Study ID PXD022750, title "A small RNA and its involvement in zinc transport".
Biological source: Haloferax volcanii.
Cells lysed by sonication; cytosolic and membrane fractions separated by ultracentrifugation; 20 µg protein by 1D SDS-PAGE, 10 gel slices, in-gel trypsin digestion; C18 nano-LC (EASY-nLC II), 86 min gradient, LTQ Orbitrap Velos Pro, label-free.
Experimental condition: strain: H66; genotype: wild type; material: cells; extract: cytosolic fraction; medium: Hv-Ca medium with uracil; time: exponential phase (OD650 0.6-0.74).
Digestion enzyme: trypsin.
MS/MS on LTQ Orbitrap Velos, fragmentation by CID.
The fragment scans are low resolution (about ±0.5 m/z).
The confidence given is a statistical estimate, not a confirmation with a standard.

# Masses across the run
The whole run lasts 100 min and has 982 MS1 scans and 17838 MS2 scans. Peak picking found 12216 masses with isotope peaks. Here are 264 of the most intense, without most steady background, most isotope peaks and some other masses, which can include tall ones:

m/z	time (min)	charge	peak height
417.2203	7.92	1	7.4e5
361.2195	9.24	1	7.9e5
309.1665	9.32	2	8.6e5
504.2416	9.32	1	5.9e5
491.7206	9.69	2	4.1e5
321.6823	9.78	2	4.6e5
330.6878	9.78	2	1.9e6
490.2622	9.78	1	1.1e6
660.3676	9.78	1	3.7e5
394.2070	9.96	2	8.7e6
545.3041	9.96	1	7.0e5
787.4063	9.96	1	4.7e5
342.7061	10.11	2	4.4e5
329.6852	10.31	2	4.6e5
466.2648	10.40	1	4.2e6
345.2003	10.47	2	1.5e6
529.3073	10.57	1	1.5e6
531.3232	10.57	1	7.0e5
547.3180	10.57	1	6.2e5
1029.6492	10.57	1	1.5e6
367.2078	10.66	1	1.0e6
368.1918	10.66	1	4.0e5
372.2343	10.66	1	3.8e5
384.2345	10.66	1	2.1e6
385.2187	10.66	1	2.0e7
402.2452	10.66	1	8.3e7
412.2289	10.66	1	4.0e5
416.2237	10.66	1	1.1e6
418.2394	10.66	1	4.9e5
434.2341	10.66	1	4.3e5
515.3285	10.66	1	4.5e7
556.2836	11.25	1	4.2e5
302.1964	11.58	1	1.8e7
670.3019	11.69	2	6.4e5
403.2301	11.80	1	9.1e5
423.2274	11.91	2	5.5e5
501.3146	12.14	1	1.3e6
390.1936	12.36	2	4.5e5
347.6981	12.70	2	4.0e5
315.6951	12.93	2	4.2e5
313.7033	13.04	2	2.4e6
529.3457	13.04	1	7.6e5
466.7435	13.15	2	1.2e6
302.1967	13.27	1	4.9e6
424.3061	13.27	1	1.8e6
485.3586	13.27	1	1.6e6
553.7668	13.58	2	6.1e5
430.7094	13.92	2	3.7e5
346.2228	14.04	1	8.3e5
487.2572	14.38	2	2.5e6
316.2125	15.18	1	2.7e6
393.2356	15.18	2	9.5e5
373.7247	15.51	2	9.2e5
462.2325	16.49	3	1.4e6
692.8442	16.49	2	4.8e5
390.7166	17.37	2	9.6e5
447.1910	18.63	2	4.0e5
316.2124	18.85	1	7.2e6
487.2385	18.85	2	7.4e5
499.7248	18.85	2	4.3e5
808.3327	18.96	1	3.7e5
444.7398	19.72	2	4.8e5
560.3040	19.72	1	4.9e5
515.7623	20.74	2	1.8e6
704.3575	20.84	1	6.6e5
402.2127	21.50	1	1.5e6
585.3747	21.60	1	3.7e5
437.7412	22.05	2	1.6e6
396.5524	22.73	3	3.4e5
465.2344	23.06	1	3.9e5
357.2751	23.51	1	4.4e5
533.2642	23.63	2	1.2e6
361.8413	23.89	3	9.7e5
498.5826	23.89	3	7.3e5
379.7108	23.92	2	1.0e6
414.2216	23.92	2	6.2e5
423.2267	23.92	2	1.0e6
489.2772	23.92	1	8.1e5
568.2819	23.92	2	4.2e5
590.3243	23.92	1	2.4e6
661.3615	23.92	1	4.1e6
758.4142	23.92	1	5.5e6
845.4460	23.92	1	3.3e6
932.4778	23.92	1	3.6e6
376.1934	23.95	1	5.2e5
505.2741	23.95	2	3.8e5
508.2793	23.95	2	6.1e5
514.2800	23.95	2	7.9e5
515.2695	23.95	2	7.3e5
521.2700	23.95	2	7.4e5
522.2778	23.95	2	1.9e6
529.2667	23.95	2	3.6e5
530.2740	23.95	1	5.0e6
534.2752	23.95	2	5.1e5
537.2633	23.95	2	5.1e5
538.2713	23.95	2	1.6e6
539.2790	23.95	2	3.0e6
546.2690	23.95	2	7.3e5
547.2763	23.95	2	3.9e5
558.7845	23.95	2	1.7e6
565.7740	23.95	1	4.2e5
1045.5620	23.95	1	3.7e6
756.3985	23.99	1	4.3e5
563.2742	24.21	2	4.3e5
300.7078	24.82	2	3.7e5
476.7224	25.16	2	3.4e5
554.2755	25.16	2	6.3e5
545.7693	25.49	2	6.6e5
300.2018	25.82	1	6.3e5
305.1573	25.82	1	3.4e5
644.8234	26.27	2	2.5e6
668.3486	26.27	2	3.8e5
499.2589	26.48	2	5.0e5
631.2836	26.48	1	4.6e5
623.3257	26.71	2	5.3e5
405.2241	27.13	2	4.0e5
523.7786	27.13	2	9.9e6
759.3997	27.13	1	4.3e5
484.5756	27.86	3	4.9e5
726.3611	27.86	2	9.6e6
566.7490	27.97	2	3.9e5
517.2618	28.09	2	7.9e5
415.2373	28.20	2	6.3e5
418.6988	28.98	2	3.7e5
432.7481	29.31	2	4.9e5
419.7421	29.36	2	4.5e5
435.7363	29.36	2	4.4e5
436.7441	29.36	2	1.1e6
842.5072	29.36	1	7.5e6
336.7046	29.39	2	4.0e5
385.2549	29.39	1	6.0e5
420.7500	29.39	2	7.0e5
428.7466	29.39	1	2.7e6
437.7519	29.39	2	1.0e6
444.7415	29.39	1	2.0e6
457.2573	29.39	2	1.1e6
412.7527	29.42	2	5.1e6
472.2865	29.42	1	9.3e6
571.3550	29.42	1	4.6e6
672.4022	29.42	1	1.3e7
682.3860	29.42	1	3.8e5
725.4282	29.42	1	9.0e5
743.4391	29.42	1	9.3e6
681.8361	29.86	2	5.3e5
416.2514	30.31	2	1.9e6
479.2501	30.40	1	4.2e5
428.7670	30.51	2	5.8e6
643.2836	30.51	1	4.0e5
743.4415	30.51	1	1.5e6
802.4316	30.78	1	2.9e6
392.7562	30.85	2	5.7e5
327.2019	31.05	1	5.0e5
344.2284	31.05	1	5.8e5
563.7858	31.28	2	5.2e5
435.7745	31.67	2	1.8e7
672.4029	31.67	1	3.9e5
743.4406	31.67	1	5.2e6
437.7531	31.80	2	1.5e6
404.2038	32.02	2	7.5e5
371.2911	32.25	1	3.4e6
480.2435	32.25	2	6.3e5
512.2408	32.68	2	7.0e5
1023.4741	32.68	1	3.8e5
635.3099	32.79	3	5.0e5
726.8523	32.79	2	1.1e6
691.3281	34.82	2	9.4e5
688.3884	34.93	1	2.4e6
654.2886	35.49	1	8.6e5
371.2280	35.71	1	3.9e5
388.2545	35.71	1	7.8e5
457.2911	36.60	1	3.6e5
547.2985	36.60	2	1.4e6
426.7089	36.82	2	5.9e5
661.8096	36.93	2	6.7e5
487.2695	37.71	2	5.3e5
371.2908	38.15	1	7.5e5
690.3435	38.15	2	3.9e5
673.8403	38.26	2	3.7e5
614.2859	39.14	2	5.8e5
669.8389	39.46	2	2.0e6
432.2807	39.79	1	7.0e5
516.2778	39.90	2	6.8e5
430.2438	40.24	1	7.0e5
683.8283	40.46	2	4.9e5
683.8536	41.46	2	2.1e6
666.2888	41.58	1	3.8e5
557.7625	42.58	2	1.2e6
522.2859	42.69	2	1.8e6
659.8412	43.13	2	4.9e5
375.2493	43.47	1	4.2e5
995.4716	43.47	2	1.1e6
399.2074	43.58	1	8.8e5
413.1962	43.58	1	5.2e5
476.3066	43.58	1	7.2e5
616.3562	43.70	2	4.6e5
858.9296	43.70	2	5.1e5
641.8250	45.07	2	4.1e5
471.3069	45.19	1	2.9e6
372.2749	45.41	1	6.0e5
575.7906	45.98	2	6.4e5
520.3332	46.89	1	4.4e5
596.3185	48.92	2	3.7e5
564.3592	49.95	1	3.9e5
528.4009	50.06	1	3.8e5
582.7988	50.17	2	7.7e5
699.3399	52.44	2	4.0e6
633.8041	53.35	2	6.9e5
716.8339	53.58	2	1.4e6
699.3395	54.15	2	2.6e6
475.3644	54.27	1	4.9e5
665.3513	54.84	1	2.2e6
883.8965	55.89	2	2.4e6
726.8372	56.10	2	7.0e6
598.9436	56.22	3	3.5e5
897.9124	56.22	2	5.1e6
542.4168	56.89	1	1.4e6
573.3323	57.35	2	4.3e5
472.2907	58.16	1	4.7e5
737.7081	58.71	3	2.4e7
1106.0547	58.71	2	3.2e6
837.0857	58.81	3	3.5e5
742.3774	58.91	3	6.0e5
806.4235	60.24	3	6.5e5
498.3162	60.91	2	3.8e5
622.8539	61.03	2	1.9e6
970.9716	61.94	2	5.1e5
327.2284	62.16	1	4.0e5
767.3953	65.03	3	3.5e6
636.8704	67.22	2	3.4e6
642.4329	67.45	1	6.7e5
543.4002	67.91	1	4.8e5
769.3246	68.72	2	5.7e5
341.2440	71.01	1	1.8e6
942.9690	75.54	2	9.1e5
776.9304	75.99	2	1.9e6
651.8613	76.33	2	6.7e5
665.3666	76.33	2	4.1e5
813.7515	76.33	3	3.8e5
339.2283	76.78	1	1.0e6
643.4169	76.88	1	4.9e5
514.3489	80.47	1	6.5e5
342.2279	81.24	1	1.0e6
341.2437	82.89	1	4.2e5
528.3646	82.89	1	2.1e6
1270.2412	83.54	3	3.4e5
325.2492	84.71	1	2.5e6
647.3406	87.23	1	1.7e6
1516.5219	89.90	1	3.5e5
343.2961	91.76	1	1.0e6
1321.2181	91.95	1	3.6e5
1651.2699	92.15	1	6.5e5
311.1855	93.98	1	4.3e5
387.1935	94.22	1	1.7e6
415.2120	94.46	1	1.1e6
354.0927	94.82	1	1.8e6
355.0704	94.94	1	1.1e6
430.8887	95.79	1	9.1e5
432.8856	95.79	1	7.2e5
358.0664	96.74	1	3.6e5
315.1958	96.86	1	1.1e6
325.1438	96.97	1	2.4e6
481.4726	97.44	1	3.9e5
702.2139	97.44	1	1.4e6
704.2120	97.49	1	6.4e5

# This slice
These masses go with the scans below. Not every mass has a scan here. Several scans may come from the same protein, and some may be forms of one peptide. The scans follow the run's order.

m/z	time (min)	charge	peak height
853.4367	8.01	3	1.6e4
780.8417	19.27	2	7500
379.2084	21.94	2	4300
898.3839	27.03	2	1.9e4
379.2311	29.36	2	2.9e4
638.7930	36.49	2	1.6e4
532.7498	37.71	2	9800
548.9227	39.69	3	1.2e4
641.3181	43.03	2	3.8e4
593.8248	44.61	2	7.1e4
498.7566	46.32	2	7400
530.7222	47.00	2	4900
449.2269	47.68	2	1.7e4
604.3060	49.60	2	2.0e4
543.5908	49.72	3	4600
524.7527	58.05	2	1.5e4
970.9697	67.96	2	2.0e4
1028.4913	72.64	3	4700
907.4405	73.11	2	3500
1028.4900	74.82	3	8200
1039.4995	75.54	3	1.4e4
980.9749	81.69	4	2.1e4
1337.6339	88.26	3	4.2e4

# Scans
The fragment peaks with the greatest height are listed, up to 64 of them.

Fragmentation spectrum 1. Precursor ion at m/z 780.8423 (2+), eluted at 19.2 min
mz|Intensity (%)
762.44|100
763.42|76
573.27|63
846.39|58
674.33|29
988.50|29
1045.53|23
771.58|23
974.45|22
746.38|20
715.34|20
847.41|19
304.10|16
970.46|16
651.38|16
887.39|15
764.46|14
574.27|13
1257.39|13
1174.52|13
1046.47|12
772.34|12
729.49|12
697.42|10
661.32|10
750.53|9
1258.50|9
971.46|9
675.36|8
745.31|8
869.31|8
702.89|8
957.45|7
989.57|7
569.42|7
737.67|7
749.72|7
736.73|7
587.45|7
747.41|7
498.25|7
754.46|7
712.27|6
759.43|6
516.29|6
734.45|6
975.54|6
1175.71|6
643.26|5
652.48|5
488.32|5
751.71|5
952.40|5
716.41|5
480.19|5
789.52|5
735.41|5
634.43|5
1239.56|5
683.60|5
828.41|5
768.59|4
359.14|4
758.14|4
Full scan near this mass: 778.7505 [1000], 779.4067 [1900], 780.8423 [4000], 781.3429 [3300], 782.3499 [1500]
Marked peaks: 304.10: y2; 359.14: a4; 488.32: a5; 498.25: b5-H2O; 516.29: b5; 569.42: b6-H2O; 573.27: y5; 574.27: y5 M+1; 674.33: y6; 675.36: y6 M+1; 697.42: b7-H2O; 702.89: y13^2+; 715.34: b7; 716.41: b7 M+1; 754.46: b8-H2O; 828.41: y8-H2O; 846.39: y8; 847.41: y8 M+1; 869.31: b9-H2O; 887.39: b9; 957.45: y9-NH3; 970.46: b10-H2O; 974.45: y9; 975.54: y9 M+1; 988.50: b10; 989.57: b10 M+1; 1045.53: y10; 1046.47: y10 M+1; 1174.52: y11; 1175.71: y11 M+1; 1239.56: b13-H2O
Rank 1: VGTEEAQGDTPGDER
Confidence: 0.99
Source protein: Ring-cleaving dioxygenase (JK351_04470, A0A8T5C9V4)

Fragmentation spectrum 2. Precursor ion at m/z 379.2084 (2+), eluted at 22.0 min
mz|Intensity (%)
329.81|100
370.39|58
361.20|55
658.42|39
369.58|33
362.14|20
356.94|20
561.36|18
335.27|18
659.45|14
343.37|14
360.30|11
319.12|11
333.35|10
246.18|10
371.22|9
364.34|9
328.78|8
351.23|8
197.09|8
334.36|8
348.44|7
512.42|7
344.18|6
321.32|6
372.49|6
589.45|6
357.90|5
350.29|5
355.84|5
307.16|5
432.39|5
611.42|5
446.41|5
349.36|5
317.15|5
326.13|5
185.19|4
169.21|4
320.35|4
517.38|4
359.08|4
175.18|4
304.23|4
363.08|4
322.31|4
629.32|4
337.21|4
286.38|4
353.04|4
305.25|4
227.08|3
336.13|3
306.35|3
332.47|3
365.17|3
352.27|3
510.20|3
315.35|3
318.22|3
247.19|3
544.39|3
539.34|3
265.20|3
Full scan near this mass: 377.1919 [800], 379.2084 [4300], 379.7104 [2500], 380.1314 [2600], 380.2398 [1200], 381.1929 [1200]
Marked peaks: 169.21: a2; 197.09: b2; 319.12: y3; 326.13: b3; 329.81: y6^2+; 370.39: prec-H2O^2+; 561.36: y5; 611.42: b6; 658.42: y6; 659.45: y6 M+1
Rank 1: VPELGDK
Confidence: 0.70
Source protein: DNA-directed RNA polymerase subunit beta (C5NSD6), if the peptide is right

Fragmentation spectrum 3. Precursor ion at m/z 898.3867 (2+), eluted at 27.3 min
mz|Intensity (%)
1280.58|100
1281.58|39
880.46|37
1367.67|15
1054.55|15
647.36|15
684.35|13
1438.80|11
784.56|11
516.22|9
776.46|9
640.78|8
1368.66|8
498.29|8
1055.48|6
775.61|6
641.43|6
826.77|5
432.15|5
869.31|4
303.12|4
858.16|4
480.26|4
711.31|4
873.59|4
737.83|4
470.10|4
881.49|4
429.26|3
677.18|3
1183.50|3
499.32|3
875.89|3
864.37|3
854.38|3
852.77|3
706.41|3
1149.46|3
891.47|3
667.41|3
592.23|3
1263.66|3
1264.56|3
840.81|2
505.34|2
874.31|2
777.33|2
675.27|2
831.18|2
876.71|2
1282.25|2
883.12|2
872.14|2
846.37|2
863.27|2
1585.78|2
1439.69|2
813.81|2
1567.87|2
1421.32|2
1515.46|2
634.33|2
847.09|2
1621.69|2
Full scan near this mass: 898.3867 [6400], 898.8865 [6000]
Marked peaks: 303.12: y2; 429.26: b4; 432.15: y3; 498.29: b5-H2O; 499.32: b5-H2O M+1; 516.22: b5; 640.78: y10^2+; 647.36: y5; 684.35: y11^2+; 776.46: y6; 777.33: y6 M+1; 784.56: y13^2+; 874.31: y7-NH3; 891.47: y7; 1054.55: y8; 1055.48: y8 M+1; 1149.46: b10; 1183.50: y9; 1263.66: y10-NH3; 1264.56: y10-NH3 M+1; 1280.58: y10; 1281.58: y10 M+1; 1367.67: y11; 1368.66: y11 M+1; 1438.80: y12; 1439.69: y12 M+1; 1567.87: y13; 1621.69: b14
Rank 1: EVEASPEYDESQEQR
Confidence: 0.99
Source protein: Pyruvate kinase (pyk, A0A8T5CDJ1)

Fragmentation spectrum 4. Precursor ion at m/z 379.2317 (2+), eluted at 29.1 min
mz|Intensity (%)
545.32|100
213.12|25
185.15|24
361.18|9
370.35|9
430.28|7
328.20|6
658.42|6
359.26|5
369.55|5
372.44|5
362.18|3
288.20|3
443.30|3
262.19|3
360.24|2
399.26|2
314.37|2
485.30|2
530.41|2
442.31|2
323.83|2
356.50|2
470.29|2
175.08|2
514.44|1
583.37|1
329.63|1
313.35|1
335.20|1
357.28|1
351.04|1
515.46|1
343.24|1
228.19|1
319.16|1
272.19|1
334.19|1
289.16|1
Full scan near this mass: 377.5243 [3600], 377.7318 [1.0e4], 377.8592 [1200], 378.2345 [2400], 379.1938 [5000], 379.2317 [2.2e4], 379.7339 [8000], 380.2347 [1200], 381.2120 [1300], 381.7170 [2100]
Marked peaks: 185.15: a2; 213.12: b2; 288.20: y2; 328.20: b3; 359.26: y3; 370.35: prec-H2O^2+; 399.26: b4; 430.28: y4; 545.32: y5; 658.42: y6
Rank 1: VLDAALR
Confidence: 0.99
Source protein: Uncharacterized protein (JK351_03310, A0A8T5CJG4)

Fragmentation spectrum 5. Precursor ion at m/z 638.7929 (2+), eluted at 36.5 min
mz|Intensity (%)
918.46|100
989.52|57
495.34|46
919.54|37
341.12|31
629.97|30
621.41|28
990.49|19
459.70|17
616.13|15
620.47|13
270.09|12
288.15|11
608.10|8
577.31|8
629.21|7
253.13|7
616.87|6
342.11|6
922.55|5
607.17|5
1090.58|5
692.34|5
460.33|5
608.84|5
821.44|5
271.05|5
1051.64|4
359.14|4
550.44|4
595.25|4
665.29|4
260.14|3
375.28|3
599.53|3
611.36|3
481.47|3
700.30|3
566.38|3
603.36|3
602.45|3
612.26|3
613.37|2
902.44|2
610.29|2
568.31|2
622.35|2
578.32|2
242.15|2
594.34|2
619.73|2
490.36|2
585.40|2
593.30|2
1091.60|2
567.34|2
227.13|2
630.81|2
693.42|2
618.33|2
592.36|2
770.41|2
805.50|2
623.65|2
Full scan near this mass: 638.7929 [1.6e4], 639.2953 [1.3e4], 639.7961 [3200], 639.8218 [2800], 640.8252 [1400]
Marked peaks: 260.14: a2; 270.09: b2-H2O; 288.15: b2 or y2; 341.12: b3-H2O; 359.14: b3; 375.28: y3; 459.70: y8^2+; 490.36: y4; 495.34: y9^2+; 577.31: y5; 578.32: y5 M+1; 585.40: b5; 629.97: prec-H2O^2+; 692.34: y6; 693.42: y6 M+1; 700.30: b6; 821.44: y7; 902.44: b8; 918.46: y8; 919.54: y8 M+1; 989.52: y9; 990.49: y9 M+1; 1090.58: y10; 1091.60: y10 M+1
Rank 1: WTAPEDSDSLR
Confidence: 0.99
Source protein: Uncharacterized protein (JK351_03310, A0A8T5CJG4)

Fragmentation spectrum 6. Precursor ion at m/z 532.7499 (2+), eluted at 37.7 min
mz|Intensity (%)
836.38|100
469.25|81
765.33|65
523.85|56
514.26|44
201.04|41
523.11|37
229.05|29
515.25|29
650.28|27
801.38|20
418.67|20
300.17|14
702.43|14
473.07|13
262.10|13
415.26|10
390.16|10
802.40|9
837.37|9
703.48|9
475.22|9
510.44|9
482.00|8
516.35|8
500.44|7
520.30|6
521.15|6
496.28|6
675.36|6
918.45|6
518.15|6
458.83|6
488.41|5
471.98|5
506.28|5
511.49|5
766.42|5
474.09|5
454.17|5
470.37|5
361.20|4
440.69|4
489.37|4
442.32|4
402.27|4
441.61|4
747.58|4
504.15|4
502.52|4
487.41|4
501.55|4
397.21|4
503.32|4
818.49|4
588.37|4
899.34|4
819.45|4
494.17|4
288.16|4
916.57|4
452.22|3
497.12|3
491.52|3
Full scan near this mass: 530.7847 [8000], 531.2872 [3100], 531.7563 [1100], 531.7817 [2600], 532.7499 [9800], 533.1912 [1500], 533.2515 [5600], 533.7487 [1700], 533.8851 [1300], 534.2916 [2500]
Marked peaks: 201.04: a2; 229.05: b2; 300.17: b3; 390.16: y3; 397.21: b4-H2O; 415.26: b4; 418.67: y7^2+; 475.22: y8^2+; 520.30: y4-NH3; 523.85: prec-H2O^2+; 650.28: y5; 675.36: b6; 765.33: y6; 766.42: y6 M+1; 836.38: y7; 837.37: y7 M+1; 918.45: b8
Rank 1: DLADLM(+15.99)NEK
Confidence: 0.99
Source protein: Uncharacterized protein (JK351_03310, A0A8T5CJG4)

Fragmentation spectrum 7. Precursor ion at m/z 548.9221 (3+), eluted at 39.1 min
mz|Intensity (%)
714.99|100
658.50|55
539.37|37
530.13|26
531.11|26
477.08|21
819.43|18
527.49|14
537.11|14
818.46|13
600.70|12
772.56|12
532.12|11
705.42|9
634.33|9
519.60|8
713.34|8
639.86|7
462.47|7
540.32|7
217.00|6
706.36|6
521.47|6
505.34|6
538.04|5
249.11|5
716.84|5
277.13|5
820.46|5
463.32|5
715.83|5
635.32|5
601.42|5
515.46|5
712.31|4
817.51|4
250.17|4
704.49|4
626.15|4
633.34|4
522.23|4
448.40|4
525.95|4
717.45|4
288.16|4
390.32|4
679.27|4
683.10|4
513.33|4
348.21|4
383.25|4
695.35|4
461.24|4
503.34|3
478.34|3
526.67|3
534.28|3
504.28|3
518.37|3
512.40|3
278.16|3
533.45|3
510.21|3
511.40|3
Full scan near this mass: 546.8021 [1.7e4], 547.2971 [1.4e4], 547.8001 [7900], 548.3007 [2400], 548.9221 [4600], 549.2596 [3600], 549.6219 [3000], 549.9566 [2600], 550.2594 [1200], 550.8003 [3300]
Marked peaks: 217.00: b2; 288.16: y2; 477.08: y12^3+; 527.49: y9^2+; 600.70: y10^2+; 658.50: y11^2+; 714.99: y12^2+; 772.56: y13^2+
Rank 1: TDIDM(+15.99)EALHGEELR
Confidence: 0.99
Source protein: Uracil-DNA glycosylase (JK351_10680, A0A8T5CZA8)

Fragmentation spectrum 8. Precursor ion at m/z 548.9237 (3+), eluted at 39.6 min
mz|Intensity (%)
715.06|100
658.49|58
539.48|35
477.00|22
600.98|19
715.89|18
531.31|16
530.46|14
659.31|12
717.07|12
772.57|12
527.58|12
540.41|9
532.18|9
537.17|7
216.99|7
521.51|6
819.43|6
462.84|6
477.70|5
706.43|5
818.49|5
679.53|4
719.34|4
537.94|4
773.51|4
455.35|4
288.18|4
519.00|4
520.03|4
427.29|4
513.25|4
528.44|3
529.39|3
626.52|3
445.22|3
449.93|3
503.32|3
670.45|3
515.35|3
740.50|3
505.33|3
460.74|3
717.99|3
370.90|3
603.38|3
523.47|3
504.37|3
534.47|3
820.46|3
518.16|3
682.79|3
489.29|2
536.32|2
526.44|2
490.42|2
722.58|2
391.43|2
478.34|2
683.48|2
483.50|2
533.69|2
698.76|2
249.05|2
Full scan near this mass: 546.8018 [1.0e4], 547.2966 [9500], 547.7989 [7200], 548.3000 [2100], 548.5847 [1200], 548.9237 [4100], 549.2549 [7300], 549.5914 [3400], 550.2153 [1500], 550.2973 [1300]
Same precursor as scan 7 and at about the same time. Shared peaks include that scan's b2, y2, y9^2+, y10^2+, y11^2+, y12^2+, y12^3+ and y13^2+.
Marked peaks: 216.99: b2; 288.18: y2; 445.22: b4; 477.00: y12^3+; 527.58: y9^2+; 600.98: y10^2+; 603.38: y5; 658.49: y11^2+; 715.06: y12^2+; 740.50: y6; 772.57: y13^2+
Rank 1: TDIDM(+15.99)EALHGEELR
Confidence: 0.99
Source protein: Uracil-DNA glycosylase (JK351_10680, A0A8T5CZA8)

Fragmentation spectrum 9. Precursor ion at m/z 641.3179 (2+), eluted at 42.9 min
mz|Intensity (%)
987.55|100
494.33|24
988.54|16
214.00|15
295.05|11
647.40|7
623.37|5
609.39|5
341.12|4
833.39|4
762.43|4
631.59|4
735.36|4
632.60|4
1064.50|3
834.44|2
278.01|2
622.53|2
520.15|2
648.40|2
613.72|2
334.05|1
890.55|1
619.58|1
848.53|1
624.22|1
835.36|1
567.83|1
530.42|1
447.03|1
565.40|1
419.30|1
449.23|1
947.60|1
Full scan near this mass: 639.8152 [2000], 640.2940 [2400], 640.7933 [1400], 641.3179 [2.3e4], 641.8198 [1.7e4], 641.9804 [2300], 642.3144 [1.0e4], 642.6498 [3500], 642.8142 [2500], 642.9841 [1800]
Marked peaks: 278.01: b2-NH3; 295.05: b2; 494.33: y9^2+; 520.15: b5; 647.40: y5; 648.40: y5 M+1; 762.43: y6; 833.39: y7; 834.44: y7 M+1; 987.55: y9; 988.54: y9 M+1
Rank 1: FM(+15.99)PGADPYLVR
Confidence: 0.98
Source protein: Uracil-DNA glycosylase (JK351_10680, A0A8T5CZA8)

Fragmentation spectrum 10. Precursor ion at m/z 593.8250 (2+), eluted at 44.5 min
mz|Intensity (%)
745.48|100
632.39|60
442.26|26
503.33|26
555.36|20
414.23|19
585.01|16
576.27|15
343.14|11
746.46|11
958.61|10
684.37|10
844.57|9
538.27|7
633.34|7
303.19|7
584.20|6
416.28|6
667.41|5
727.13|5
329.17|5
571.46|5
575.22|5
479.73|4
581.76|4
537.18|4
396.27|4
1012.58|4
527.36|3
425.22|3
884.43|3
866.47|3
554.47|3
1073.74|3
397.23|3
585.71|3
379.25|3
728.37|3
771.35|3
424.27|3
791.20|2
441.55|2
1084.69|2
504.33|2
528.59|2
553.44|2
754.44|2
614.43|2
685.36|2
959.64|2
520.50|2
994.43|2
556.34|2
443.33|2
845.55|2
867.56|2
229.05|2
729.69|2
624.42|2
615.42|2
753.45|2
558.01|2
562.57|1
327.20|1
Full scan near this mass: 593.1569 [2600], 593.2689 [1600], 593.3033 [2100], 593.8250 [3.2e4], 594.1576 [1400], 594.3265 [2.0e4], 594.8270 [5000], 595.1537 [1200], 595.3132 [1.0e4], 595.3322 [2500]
Marked peaks: 303.19: y2; 343.14: b3; 414.23: a4; 416.28: y3; 424.27: b4-H2O; 425.22: b4-NH3; 442.26: b4; 443.33: b4 M+1; 503.33: y4; 504.33: y4 M+1; 527.36: a5; 538.27: b5-NH3; 555.36: b5; 556.34: b5 M+1; 585.01: prec-H2O^2+; 614.43: y5-H2O; 632.39: y5; 633.34: y5 M+1; 667.41: b6-NH3; 684.37: b6; 685.36: b6 M+1; 745.48: y6; 746.46: y6 M+1; 753.45: b7-H2O; 754.44: b7-NH3; 771.35: b7; 844.57: y7; 845.55: y7 M+1; 866.47: b8-H2O; 884.43: b8; 958.61: y8; 959.64: y8 M+1; 1012.58: b9; 1073.74: y9
Rank 1: IDNVIESIQR
Confidence: 0.99
Source protein: Uncharacterized protein (JK351_03310, A0A8T5CJG4)

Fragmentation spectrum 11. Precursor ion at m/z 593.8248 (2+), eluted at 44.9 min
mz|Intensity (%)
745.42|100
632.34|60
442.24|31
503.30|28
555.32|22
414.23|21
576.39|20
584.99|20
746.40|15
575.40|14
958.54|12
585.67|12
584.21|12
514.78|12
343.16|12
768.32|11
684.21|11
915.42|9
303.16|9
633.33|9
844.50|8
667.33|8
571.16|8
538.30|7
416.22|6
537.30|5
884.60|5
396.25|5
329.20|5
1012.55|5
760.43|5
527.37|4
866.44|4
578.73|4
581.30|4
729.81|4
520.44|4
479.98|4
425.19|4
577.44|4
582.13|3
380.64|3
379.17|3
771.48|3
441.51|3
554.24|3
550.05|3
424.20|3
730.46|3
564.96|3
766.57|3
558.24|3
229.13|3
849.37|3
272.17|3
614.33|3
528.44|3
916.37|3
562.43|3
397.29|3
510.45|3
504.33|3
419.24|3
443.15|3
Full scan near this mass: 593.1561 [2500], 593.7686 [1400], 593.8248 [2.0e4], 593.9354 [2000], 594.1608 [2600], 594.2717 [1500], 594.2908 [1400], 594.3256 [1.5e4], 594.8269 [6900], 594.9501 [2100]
The same precursor as scan 10 and at about the same time. The peaks in common include that scan's b9, y2, y3, y4, y5, y6, y7 and y8.
Marked peaks: 229.13: b2; 303.16: y2; 343.16: b3; 414.23: a4; 416.22: y3; 424.20: b4-H2O; 425.19: b4-NH3; 442.24: b4; 443.15: b4 M+1; 503.30: y4; 504.33: y4 M+1; 527.37: a5; 538.30: b5-NH3; 555.32: b5; 584.99: prec-H2O^2+; 614.33: y5-H2O; 632.34: y5; 633.33: y5 M+1; 667.33: b6-NH3; 684.21: b6; 745.42: y6; 746.40: y6 M+1; 771.48: b7; 844.50: y7; 866.44: b8-H2O; 884.60: b8; 958.54: y8; 1012.55: b9
Rank 1: IDNVIESIQR
Confidence: 0.99
Source protein: Uncharacterized protein (JK351_03310, A0A8T5CJG4)

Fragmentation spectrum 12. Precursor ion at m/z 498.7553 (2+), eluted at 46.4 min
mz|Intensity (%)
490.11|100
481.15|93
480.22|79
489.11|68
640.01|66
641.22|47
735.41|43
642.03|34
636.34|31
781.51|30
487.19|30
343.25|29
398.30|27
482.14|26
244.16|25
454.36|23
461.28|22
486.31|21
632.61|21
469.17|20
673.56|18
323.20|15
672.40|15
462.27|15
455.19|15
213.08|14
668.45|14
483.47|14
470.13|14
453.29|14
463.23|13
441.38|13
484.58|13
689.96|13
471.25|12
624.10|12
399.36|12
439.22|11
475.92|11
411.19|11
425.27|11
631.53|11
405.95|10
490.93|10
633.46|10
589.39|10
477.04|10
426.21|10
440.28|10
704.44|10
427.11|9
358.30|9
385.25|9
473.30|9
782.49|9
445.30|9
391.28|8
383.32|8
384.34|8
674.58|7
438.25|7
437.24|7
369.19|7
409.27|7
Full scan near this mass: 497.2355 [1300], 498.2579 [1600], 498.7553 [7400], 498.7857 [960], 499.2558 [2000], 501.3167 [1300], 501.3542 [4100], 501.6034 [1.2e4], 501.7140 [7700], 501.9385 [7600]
Marked peaks: 244.16: y2; 343.25: y3; 589.39: y5; 636.34: b5-H2O; 704.44: y6; 735.41: b6-H2O
Rank 1: EYDVFVPK
Confidence: 0.90
Source protein: Small ribosomal subunit protein uS17 (rps17, A0A558GB45)

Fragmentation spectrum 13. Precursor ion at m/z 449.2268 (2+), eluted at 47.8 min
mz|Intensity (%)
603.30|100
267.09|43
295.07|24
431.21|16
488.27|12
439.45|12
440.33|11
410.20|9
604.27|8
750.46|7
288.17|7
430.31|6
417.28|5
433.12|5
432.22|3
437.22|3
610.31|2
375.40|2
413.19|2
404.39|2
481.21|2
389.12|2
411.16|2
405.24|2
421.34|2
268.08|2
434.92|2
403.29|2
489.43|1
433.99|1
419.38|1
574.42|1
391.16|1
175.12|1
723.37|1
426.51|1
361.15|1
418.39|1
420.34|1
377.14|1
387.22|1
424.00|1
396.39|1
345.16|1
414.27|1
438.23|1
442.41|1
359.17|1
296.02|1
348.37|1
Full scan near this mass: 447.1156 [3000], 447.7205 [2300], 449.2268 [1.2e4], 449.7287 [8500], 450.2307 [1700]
Marked peaks: 267.09: a2; 288.17: y2; 295.07: b2; 410.20: b3; 411.16: b3 M+1; 417.28: y3; 418.39: y3 M+1; 481.21: b4; 488.27: y4; 489.43: y4 M+1; 603.30: y5; 604.27: y5 M+1; 610.31: b5; 750.46: y6
Rank 1: FFDAELR
Confidence: 0.99
Source protein: Uracil-DNA glycosylase (JK351_10680, A0A8T5CZA8)

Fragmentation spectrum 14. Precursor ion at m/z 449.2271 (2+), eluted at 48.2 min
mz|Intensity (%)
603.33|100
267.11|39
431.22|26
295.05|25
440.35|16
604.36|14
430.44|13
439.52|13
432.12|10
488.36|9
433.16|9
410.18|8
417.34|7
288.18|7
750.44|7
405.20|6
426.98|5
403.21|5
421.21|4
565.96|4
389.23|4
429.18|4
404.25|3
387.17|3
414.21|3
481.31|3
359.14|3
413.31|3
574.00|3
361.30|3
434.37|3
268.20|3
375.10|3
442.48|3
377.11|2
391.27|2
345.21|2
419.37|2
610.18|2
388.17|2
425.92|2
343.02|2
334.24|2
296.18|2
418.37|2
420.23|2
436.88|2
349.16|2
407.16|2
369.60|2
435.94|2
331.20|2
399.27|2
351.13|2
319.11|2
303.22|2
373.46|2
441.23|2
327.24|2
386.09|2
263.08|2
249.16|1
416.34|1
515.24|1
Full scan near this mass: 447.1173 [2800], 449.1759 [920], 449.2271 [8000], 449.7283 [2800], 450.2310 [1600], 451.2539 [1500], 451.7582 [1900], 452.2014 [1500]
The same precursor as scan 13 and at about the same time. Shared peaks include that scan's b3, b4, b5, y2, y3, y4, y5 and y6.
Marked peaks: 267.11: a2; 288.18: y2; 295.05: b2; 410.18: b3; 417.34: y3; 418.37: y3 M+1; 440.35: prec-H2O^2+; 481.31: b4; 488.36: y4; 603.33: y5; 604.36: y5 M+1; 610.18: b5; 750.44: y6
Rank 1: FFDAELR
Confidence: 0.99
Source protein: Uracil-DNA glycosylase (JK351_10680, A0A8T5CZA8)

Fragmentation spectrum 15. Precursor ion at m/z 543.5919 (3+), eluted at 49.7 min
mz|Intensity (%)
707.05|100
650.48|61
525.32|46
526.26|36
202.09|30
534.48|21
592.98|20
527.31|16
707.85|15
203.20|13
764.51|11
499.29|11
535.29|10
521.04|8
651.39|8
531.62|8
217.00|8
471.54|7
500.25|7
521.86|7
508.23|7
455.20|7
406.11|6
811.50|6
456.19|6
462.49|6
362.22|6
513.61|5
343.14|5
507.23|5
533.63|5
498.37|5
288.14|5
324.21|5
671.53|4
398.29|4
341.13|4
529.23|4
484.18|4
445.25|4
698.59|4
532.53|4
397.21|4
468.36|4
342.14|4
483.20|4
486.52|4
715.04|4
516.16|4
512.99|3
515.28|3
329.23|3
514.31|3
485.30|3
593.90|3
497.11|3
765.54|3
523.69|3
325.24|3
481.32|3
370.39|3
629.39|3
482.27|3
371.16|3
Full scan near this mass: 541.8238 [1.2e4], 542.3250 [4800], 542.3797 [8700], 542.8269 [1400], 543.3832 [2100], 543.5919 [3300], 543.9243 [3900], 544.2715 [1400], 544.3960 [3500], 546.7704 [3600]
Against scan 7, this peptide measures about 15.99 Da lighter. Recurring here: that scan's b2 and y2. Moved by the same mass, divided by the ion's charge: that scan's y10^2+ to 592.98, y11^2+ to 650.48, y12^2+ to 707.05, y13^2+ to 764.51.
Marked peaks: 217.00: b2; 288.14: y2; 592.98: y10^2+; 650.48: y11^2+; 707.05: y12^2+; 764.51: y13^2+
Rank 1: TDIDMEALHGEELR
Confidence: 0.99
Source protein: Uracil-DNA glycosylase (JK351_10680, A0A8T5CZA8)

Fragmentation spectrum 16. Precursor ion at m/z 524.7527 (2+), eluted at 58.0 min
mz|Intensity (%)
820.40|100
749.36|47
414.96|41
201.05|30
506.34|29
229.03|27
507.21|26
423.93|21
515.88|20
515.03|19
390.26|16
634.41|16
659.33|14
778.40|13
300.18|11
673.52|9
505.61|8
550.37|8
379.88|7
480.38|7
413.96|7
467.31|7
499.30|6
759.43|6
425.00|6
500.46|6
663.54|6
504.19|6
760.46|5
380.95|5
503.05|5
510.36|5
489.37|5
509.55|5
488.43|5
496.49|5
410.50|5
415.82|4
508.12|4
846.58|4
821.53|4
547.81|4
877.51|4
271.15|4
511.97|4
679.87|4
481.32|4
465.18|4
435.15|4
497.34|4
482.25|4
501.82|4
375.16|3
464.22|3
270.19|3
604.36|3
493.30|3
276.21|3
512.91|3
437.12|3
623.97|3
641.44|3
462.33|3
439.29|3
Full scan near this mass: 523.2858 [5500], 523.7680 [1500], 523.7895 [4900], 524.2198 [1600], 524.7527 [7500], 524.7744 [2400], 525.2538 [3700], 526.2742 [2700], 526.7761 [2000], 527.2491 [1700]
Compared with scan 6, this peptide measures about 15.99 Da lighter. Shared peaks include that scan's b2, b3 and y3. Moved by the same mass: that scan's b6 to 659.33, y5 to 634.41, y6 to 749.36, y7 to 820.40.
Marked peaks: 201.05: a2; 229.03: b2; 276.21: y2; 300.18: b3; 390.26: y3; 504.19: y4-NH3; 510.36: b5-H2O; 515.88: prec-H2O^2+; 634.41: y5; 659.33: b6; 749.36: y6; 820.40: y7; 821.53: y7 M+1
Rank 1: DLADLMNEK
Confidence: 0.99
Source protein: Uncharacterized protein (JK351_03310, A0A8T5CJG4)

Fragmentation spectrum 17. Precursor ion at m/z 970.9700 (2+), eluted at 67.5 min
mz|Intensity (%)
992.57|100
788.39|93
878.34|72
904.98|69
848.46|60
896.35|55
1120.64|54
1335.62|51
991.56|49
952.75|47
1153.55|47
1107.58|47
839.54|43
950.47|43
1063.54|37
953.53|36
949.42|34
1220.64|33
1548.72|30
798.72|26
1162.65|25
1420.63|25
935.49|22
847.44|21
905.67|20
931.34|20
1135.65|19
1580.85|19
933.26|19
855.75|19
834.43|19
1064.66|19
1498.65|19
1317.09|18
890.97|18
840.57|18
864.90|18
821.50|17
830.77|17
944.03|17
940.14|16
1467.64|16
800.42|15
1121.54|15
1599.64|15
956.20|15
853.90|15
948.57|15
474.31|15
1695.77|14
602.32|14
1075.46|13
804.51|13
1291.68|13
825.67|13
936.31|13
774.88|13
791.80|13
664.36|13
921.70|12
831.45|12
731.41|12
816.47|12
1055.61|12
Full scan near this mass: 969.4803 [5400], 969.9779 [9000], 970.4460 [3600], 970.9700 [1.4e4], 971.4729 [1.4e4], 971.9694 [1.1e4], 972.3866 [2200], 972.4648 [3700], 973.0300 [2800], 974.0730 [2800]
Marked peaks: 474.31: y4; 602.32: y5; 731.41: y6; 788.39: y7; 800.42: y14^2+; 816.47: b7-H2O; 834.43: b7; 864.90: y15^2+; 921.70: y16^2+; 935.49: y8; 936.31: y8 M+1; 949.42: b8; 992.57: y9; 1107.58: y10; 1135.65: b10-H2O; 1153.55: b10; 1220.64: y11; 1335.62: y12; 1467.64: b13; 1498.65: y13; 1580.85: b14; 1599.64: y14
Rank 1: VIETYDLDGFGEQLADR
Confidence: 0.99
Source protein: Uncharacterized protein (JK351_03310, A0A8T5CJG4)

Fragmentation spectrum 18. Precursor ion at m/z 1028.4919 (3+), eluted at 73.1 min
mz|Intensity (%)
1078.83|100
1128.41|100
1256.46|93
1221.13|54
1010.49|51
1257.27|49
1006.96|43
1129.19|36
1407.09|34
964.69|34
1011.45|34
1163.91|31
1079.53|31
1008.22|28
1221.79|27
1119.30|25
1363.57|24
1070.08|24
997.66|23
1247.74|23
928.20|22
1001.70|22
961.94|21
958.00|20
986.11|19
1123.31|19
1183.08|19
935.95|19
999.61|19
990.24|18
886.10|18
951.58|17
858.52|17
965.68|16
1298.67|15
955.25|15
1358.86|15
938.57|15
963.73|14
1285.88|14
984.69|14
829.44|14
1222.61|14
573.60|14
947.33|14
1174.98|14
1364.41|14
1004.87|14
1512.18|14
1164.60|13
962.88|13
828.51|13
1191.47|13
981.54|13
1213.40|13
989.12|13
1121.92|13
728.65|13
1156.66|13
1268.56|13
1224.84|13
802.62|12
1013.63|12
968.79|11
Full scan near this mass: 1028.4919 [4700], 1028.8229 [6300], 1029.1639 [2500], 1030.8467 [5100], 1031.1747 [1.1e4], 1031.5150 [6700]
Marked peaks: 829.44: b9; 935.95: y18^2+; 951.58: y9; 964.69: y19^2+; 1078.83: y21^2+; 1128.41: y22^2+; 1156.66: b12; 1163.91: y23^2+; 1213.40: b13; 1256.46: y25^2+; 1363.57: y27^2+; 1407.09: y28^2+
Rank 1: AEASDVANAVLDGTDAVM(+15.99)LSGETAVGDHPVR
Confidence: 0.90
Source protein: Pyruvate kinase (pyk, A0A8T5CDJ1)

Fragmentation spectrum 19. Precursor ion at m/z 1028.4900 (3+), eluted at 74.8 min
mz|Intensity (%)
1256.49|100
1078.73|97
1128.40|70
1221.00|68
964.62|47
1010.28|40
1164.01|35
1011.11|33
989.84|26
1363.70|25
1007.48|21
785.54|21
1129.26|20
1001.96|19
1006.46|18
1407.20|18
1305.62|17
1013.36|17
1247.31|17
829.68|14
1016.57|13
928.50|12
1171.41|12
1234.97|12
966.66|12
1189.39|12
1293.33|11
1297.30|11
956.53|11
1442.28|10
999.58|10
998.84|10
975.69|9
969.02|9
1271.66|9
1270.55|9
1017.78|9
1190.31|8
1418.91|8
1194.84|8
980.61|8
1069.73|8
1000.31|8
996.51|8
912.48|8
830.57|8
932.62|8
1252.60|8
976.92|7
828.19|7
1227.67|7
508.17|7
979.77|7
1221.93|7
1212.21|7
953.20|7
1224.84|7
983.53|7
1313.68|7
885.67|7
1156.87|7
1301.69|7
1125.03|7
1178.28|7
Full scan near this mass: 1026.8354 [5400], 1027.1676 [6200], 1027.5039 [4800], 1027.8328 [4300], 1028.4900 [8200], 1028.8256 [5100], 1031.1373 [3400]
Same precursor as scan 18, but 2 min later. The peaks in common include scan 18's y19^2+, y21^2+, y22^2+, y23^2+ and y25^2+.
Marked peaks: 508.17: y4; 828.19: y16^2+; 885.67: y17^2+; 928.50: b10; 964.62: y19^2+; 1069.73: y21-H2O^2+; 1078.73: y21^2+; 1128.40: y22^2+; 1164.01: y23^2+; 1221.00: y24^2+; 1224.84: y12; 1247.31: y25-H2O^2+; 1256.49: y25^2+; 1305.62: y26^2+; 1442.28: y29^2+
Rank 1: AEASDVANAVLDGTDAVM(+15.99)LSGETAVGDHPVR
Confidence: 0.90
Source protein: Pyruvate kinase (pyk, A0A8T5CDJ1)

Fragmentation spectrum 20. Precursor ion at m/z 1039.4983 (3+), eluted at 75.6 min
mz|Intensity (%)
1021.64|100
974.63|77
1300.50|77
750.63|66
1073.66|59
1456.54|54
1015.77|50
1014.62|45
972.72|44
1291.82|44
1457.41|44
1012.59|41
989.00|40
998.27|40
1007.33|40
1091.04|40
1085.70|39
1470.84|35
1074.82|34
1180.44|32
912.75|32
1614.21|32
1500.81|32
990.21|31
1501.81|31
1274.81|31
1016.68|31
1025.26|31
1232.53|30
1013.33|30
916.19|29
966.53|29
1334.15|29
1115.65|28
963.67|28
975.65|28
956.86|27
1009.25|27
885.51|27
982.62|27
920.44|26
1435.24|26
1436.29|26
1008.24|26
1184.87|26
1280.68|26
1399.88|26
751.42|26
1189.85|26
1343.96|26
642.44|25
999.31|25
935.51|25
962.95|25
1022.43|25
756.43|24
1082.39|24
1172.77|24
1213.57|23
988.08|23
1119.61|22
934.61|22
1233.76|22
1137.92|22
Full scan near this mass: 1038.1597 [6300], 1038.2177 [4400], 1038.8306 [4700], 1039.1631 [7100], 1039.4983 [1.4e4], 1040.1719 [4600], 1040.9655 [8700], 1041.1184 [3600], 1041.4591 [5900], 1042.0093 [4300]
Marked peaks: 750.63: y14^2+; 974.63: y9; 975.65: y9 M+1; 1021.64: b19^2+; 1073.66: y10; 1074.82: y10 M+1; 1119.61: b21-H2O^2+; 1172.77: y11; 1232.53: b11; 1334.15: b25-H2O^2+; 1399.88: b26^2+; 1456.54: b27^2+
Rank 1: GEDAYSHLDEDGLVNPETVVDENSVLLGK selected as M+2
Confidence: 0.80
Not ruled out: GEDAYSHLDEDGLVN(+0.98)PETVVDENSVLLGK selected as M+1 0.10
Source protein: DNA-directed RNA polymerase subunit beta (C5NSD6)

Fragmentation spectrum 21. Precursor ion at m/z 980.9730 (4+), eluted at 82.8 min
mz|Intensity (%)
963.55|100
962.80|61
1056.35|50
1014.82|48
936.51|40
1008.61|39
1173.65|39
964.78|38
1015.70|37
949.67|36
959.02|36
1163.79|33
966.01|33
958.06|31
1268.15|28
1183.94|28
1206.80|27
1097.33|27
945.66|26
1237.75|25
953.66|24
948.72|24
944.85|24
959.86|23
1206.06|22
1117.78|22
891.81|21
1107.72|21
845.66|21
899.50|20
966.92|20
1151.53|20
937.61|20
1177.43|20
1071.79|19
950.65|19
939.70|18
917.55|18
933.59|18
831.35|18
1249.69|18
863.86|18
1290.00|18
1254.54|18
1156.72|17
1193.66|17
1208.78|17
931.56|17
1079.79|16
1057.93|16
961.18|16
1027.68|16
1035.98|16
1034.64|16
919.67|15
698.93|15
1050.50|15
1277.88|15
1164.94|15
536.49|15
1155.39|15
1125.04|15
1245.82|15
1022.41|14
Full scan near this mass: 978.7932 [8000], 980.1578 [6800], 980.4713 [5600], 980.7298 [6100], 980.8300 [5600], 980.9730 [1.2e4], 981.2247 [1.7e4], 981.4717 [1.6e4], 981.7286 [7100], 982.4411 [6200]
Marked peaks: -
Rank 1: not identified

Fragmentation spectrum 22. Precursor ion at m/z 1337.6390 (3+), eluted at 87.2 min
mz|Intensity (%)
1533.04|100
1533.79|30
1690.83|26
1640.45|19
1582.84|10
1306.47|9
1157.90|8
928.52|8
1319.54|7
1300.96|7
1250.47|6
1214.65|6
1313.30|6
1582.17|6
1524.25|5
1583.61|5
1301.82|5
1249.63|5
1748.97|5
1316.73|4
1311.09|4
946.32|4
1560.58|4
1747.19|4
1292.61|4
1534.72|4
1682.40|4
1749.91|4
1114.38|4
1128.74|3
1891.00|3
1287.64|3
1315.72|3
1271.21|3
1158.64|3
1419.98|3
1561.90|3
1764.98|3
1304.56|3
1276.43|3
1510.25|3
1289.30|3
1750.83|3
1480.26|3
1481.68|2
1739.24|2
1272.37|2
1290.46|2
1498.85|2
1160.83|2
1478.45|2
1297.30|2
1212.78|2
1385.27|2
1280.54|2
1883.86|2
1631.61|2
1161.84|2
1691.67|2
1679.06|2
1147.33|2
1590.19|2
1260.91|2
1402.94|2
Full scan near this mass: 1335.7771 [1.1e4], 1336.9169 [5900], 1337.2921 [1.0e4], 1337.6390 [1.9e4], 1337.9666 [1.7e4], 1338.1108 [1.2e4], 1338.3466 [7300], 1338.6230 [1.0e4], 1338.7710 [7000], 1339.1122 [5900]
Marked peaks: 928.52: b9-H2O; 1128.74: y11; 1306.47: y25^2+; 1419.98: y28^2+; 1533.04: y30^2+; 1747.19: y34^2+; 1748.97: y17; 1749.91: y17 M+1
Rank 1: TEDGDLTDVPEGAVLALSSEFDGEFDGDADKLAGIVDAR selected as M+1
Confidence: 0.90
Source protein: Pyruvate kinase (pyk, A0A8T5CDJ1)

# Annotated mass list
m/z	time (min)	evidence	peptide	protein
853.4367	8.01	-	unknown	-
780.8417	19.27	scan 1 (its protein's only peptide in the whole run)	VGTEEAQGDTPGDER	Ring-cleaving dioxygenase (A0A8T5C9V4) (rests on one peptide)
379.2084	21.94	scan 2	VPELGDK (uncertain)	DNA-directed RNA polymerase subunit beta (C5NSD6), if the peptide is right
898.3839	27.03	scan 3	EVEASPEYDESQEQR	pyk
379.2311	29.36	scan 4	VLDAALR	Uncharacterized protein (A0A8T5CJG4)
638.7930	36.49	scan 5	WTAPEDSDSLR	Uncharacterized protein (A0A8T5CJG4)
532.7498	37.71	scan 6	DLADLM(+15.99)NEK	Uncharacterized protein (A0A8T5CJG4)
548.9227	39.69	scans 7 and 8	TDIDM(+15.99)EALHGEELR	Uracil-DNA glycosylase (A0A8T5CZA8)
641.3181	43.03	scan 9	FM(+15.99)PGADPYLVR	Uracil-DNA glycosylase (A0A8T5CZA8)
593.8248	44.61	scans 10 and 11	IDNVIESIQR	Uncharacterized protein (A0A8T5CJG4)
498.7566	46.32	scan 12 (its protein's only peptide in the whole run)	EYDVFVPK	rps17 (rests on one peptide)
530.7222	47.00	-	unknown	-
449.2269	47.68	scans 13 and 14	FFDAELR	Uracil-DNA glycosylase (A0A8T5CZA8)
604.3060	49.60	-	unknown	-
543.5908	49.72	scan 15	TDIDMEALHGEELR	Uracil-DNA glycosylase (A0A8T5CZA8)
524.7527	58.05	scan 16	DLADLMNEK	Uncharacterized protein (A0A8T5CJG4)
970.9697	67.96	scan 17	VIETYDLDGFGEQLADR	Uncharacterized protein (A0A8T5CJG4)
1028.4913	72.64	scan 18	AEASDVANAVLDGTDAVM(+15.99)LSGETAVGDHPVR	pyk
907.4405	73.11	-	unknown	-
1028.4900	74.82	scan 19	AEASDVANAVLDGTDAVM(+15.99)LSGETAVGDHPVR	pyk
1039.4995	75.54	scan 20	GEDAYSHLDEDGLVNPETVVDENSVLLGK selected as M+2 (uncertain)	DNA-directed RNA polymerase subunit beta (C5NSD6)
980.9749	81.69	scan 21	unknown	-
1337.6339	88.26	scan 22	TEDGDLTDVPEGAVLALSSEFDGEFDGDADKLAGIVDAR selected as M+1	pyk

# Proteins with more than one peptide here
- Scans 3, 18, 19 and 22: 3 peptides of Pyruvate kinase (pyk, A0A8T5CDJ1). These scans cover residues 286-316, 327-341 and 491-529 of its 585 residues.
- Scans 4, 5, 6, 10, 11, 16 and 17: 5 peptides of Uncharacterized protein (JK351_03310, A0A8T5CJG4). These scans cover residues 17-60 and 135-144 of its 208 residues.
- Scans 7, 8, 9, 13, 14 and 15: 3 peptides of Uracil-DNA glycosylase (JK351_10680, A0A8T5CZA8). These scans cover residues 106-112, 141-154 and 198-208 of its 208 residues.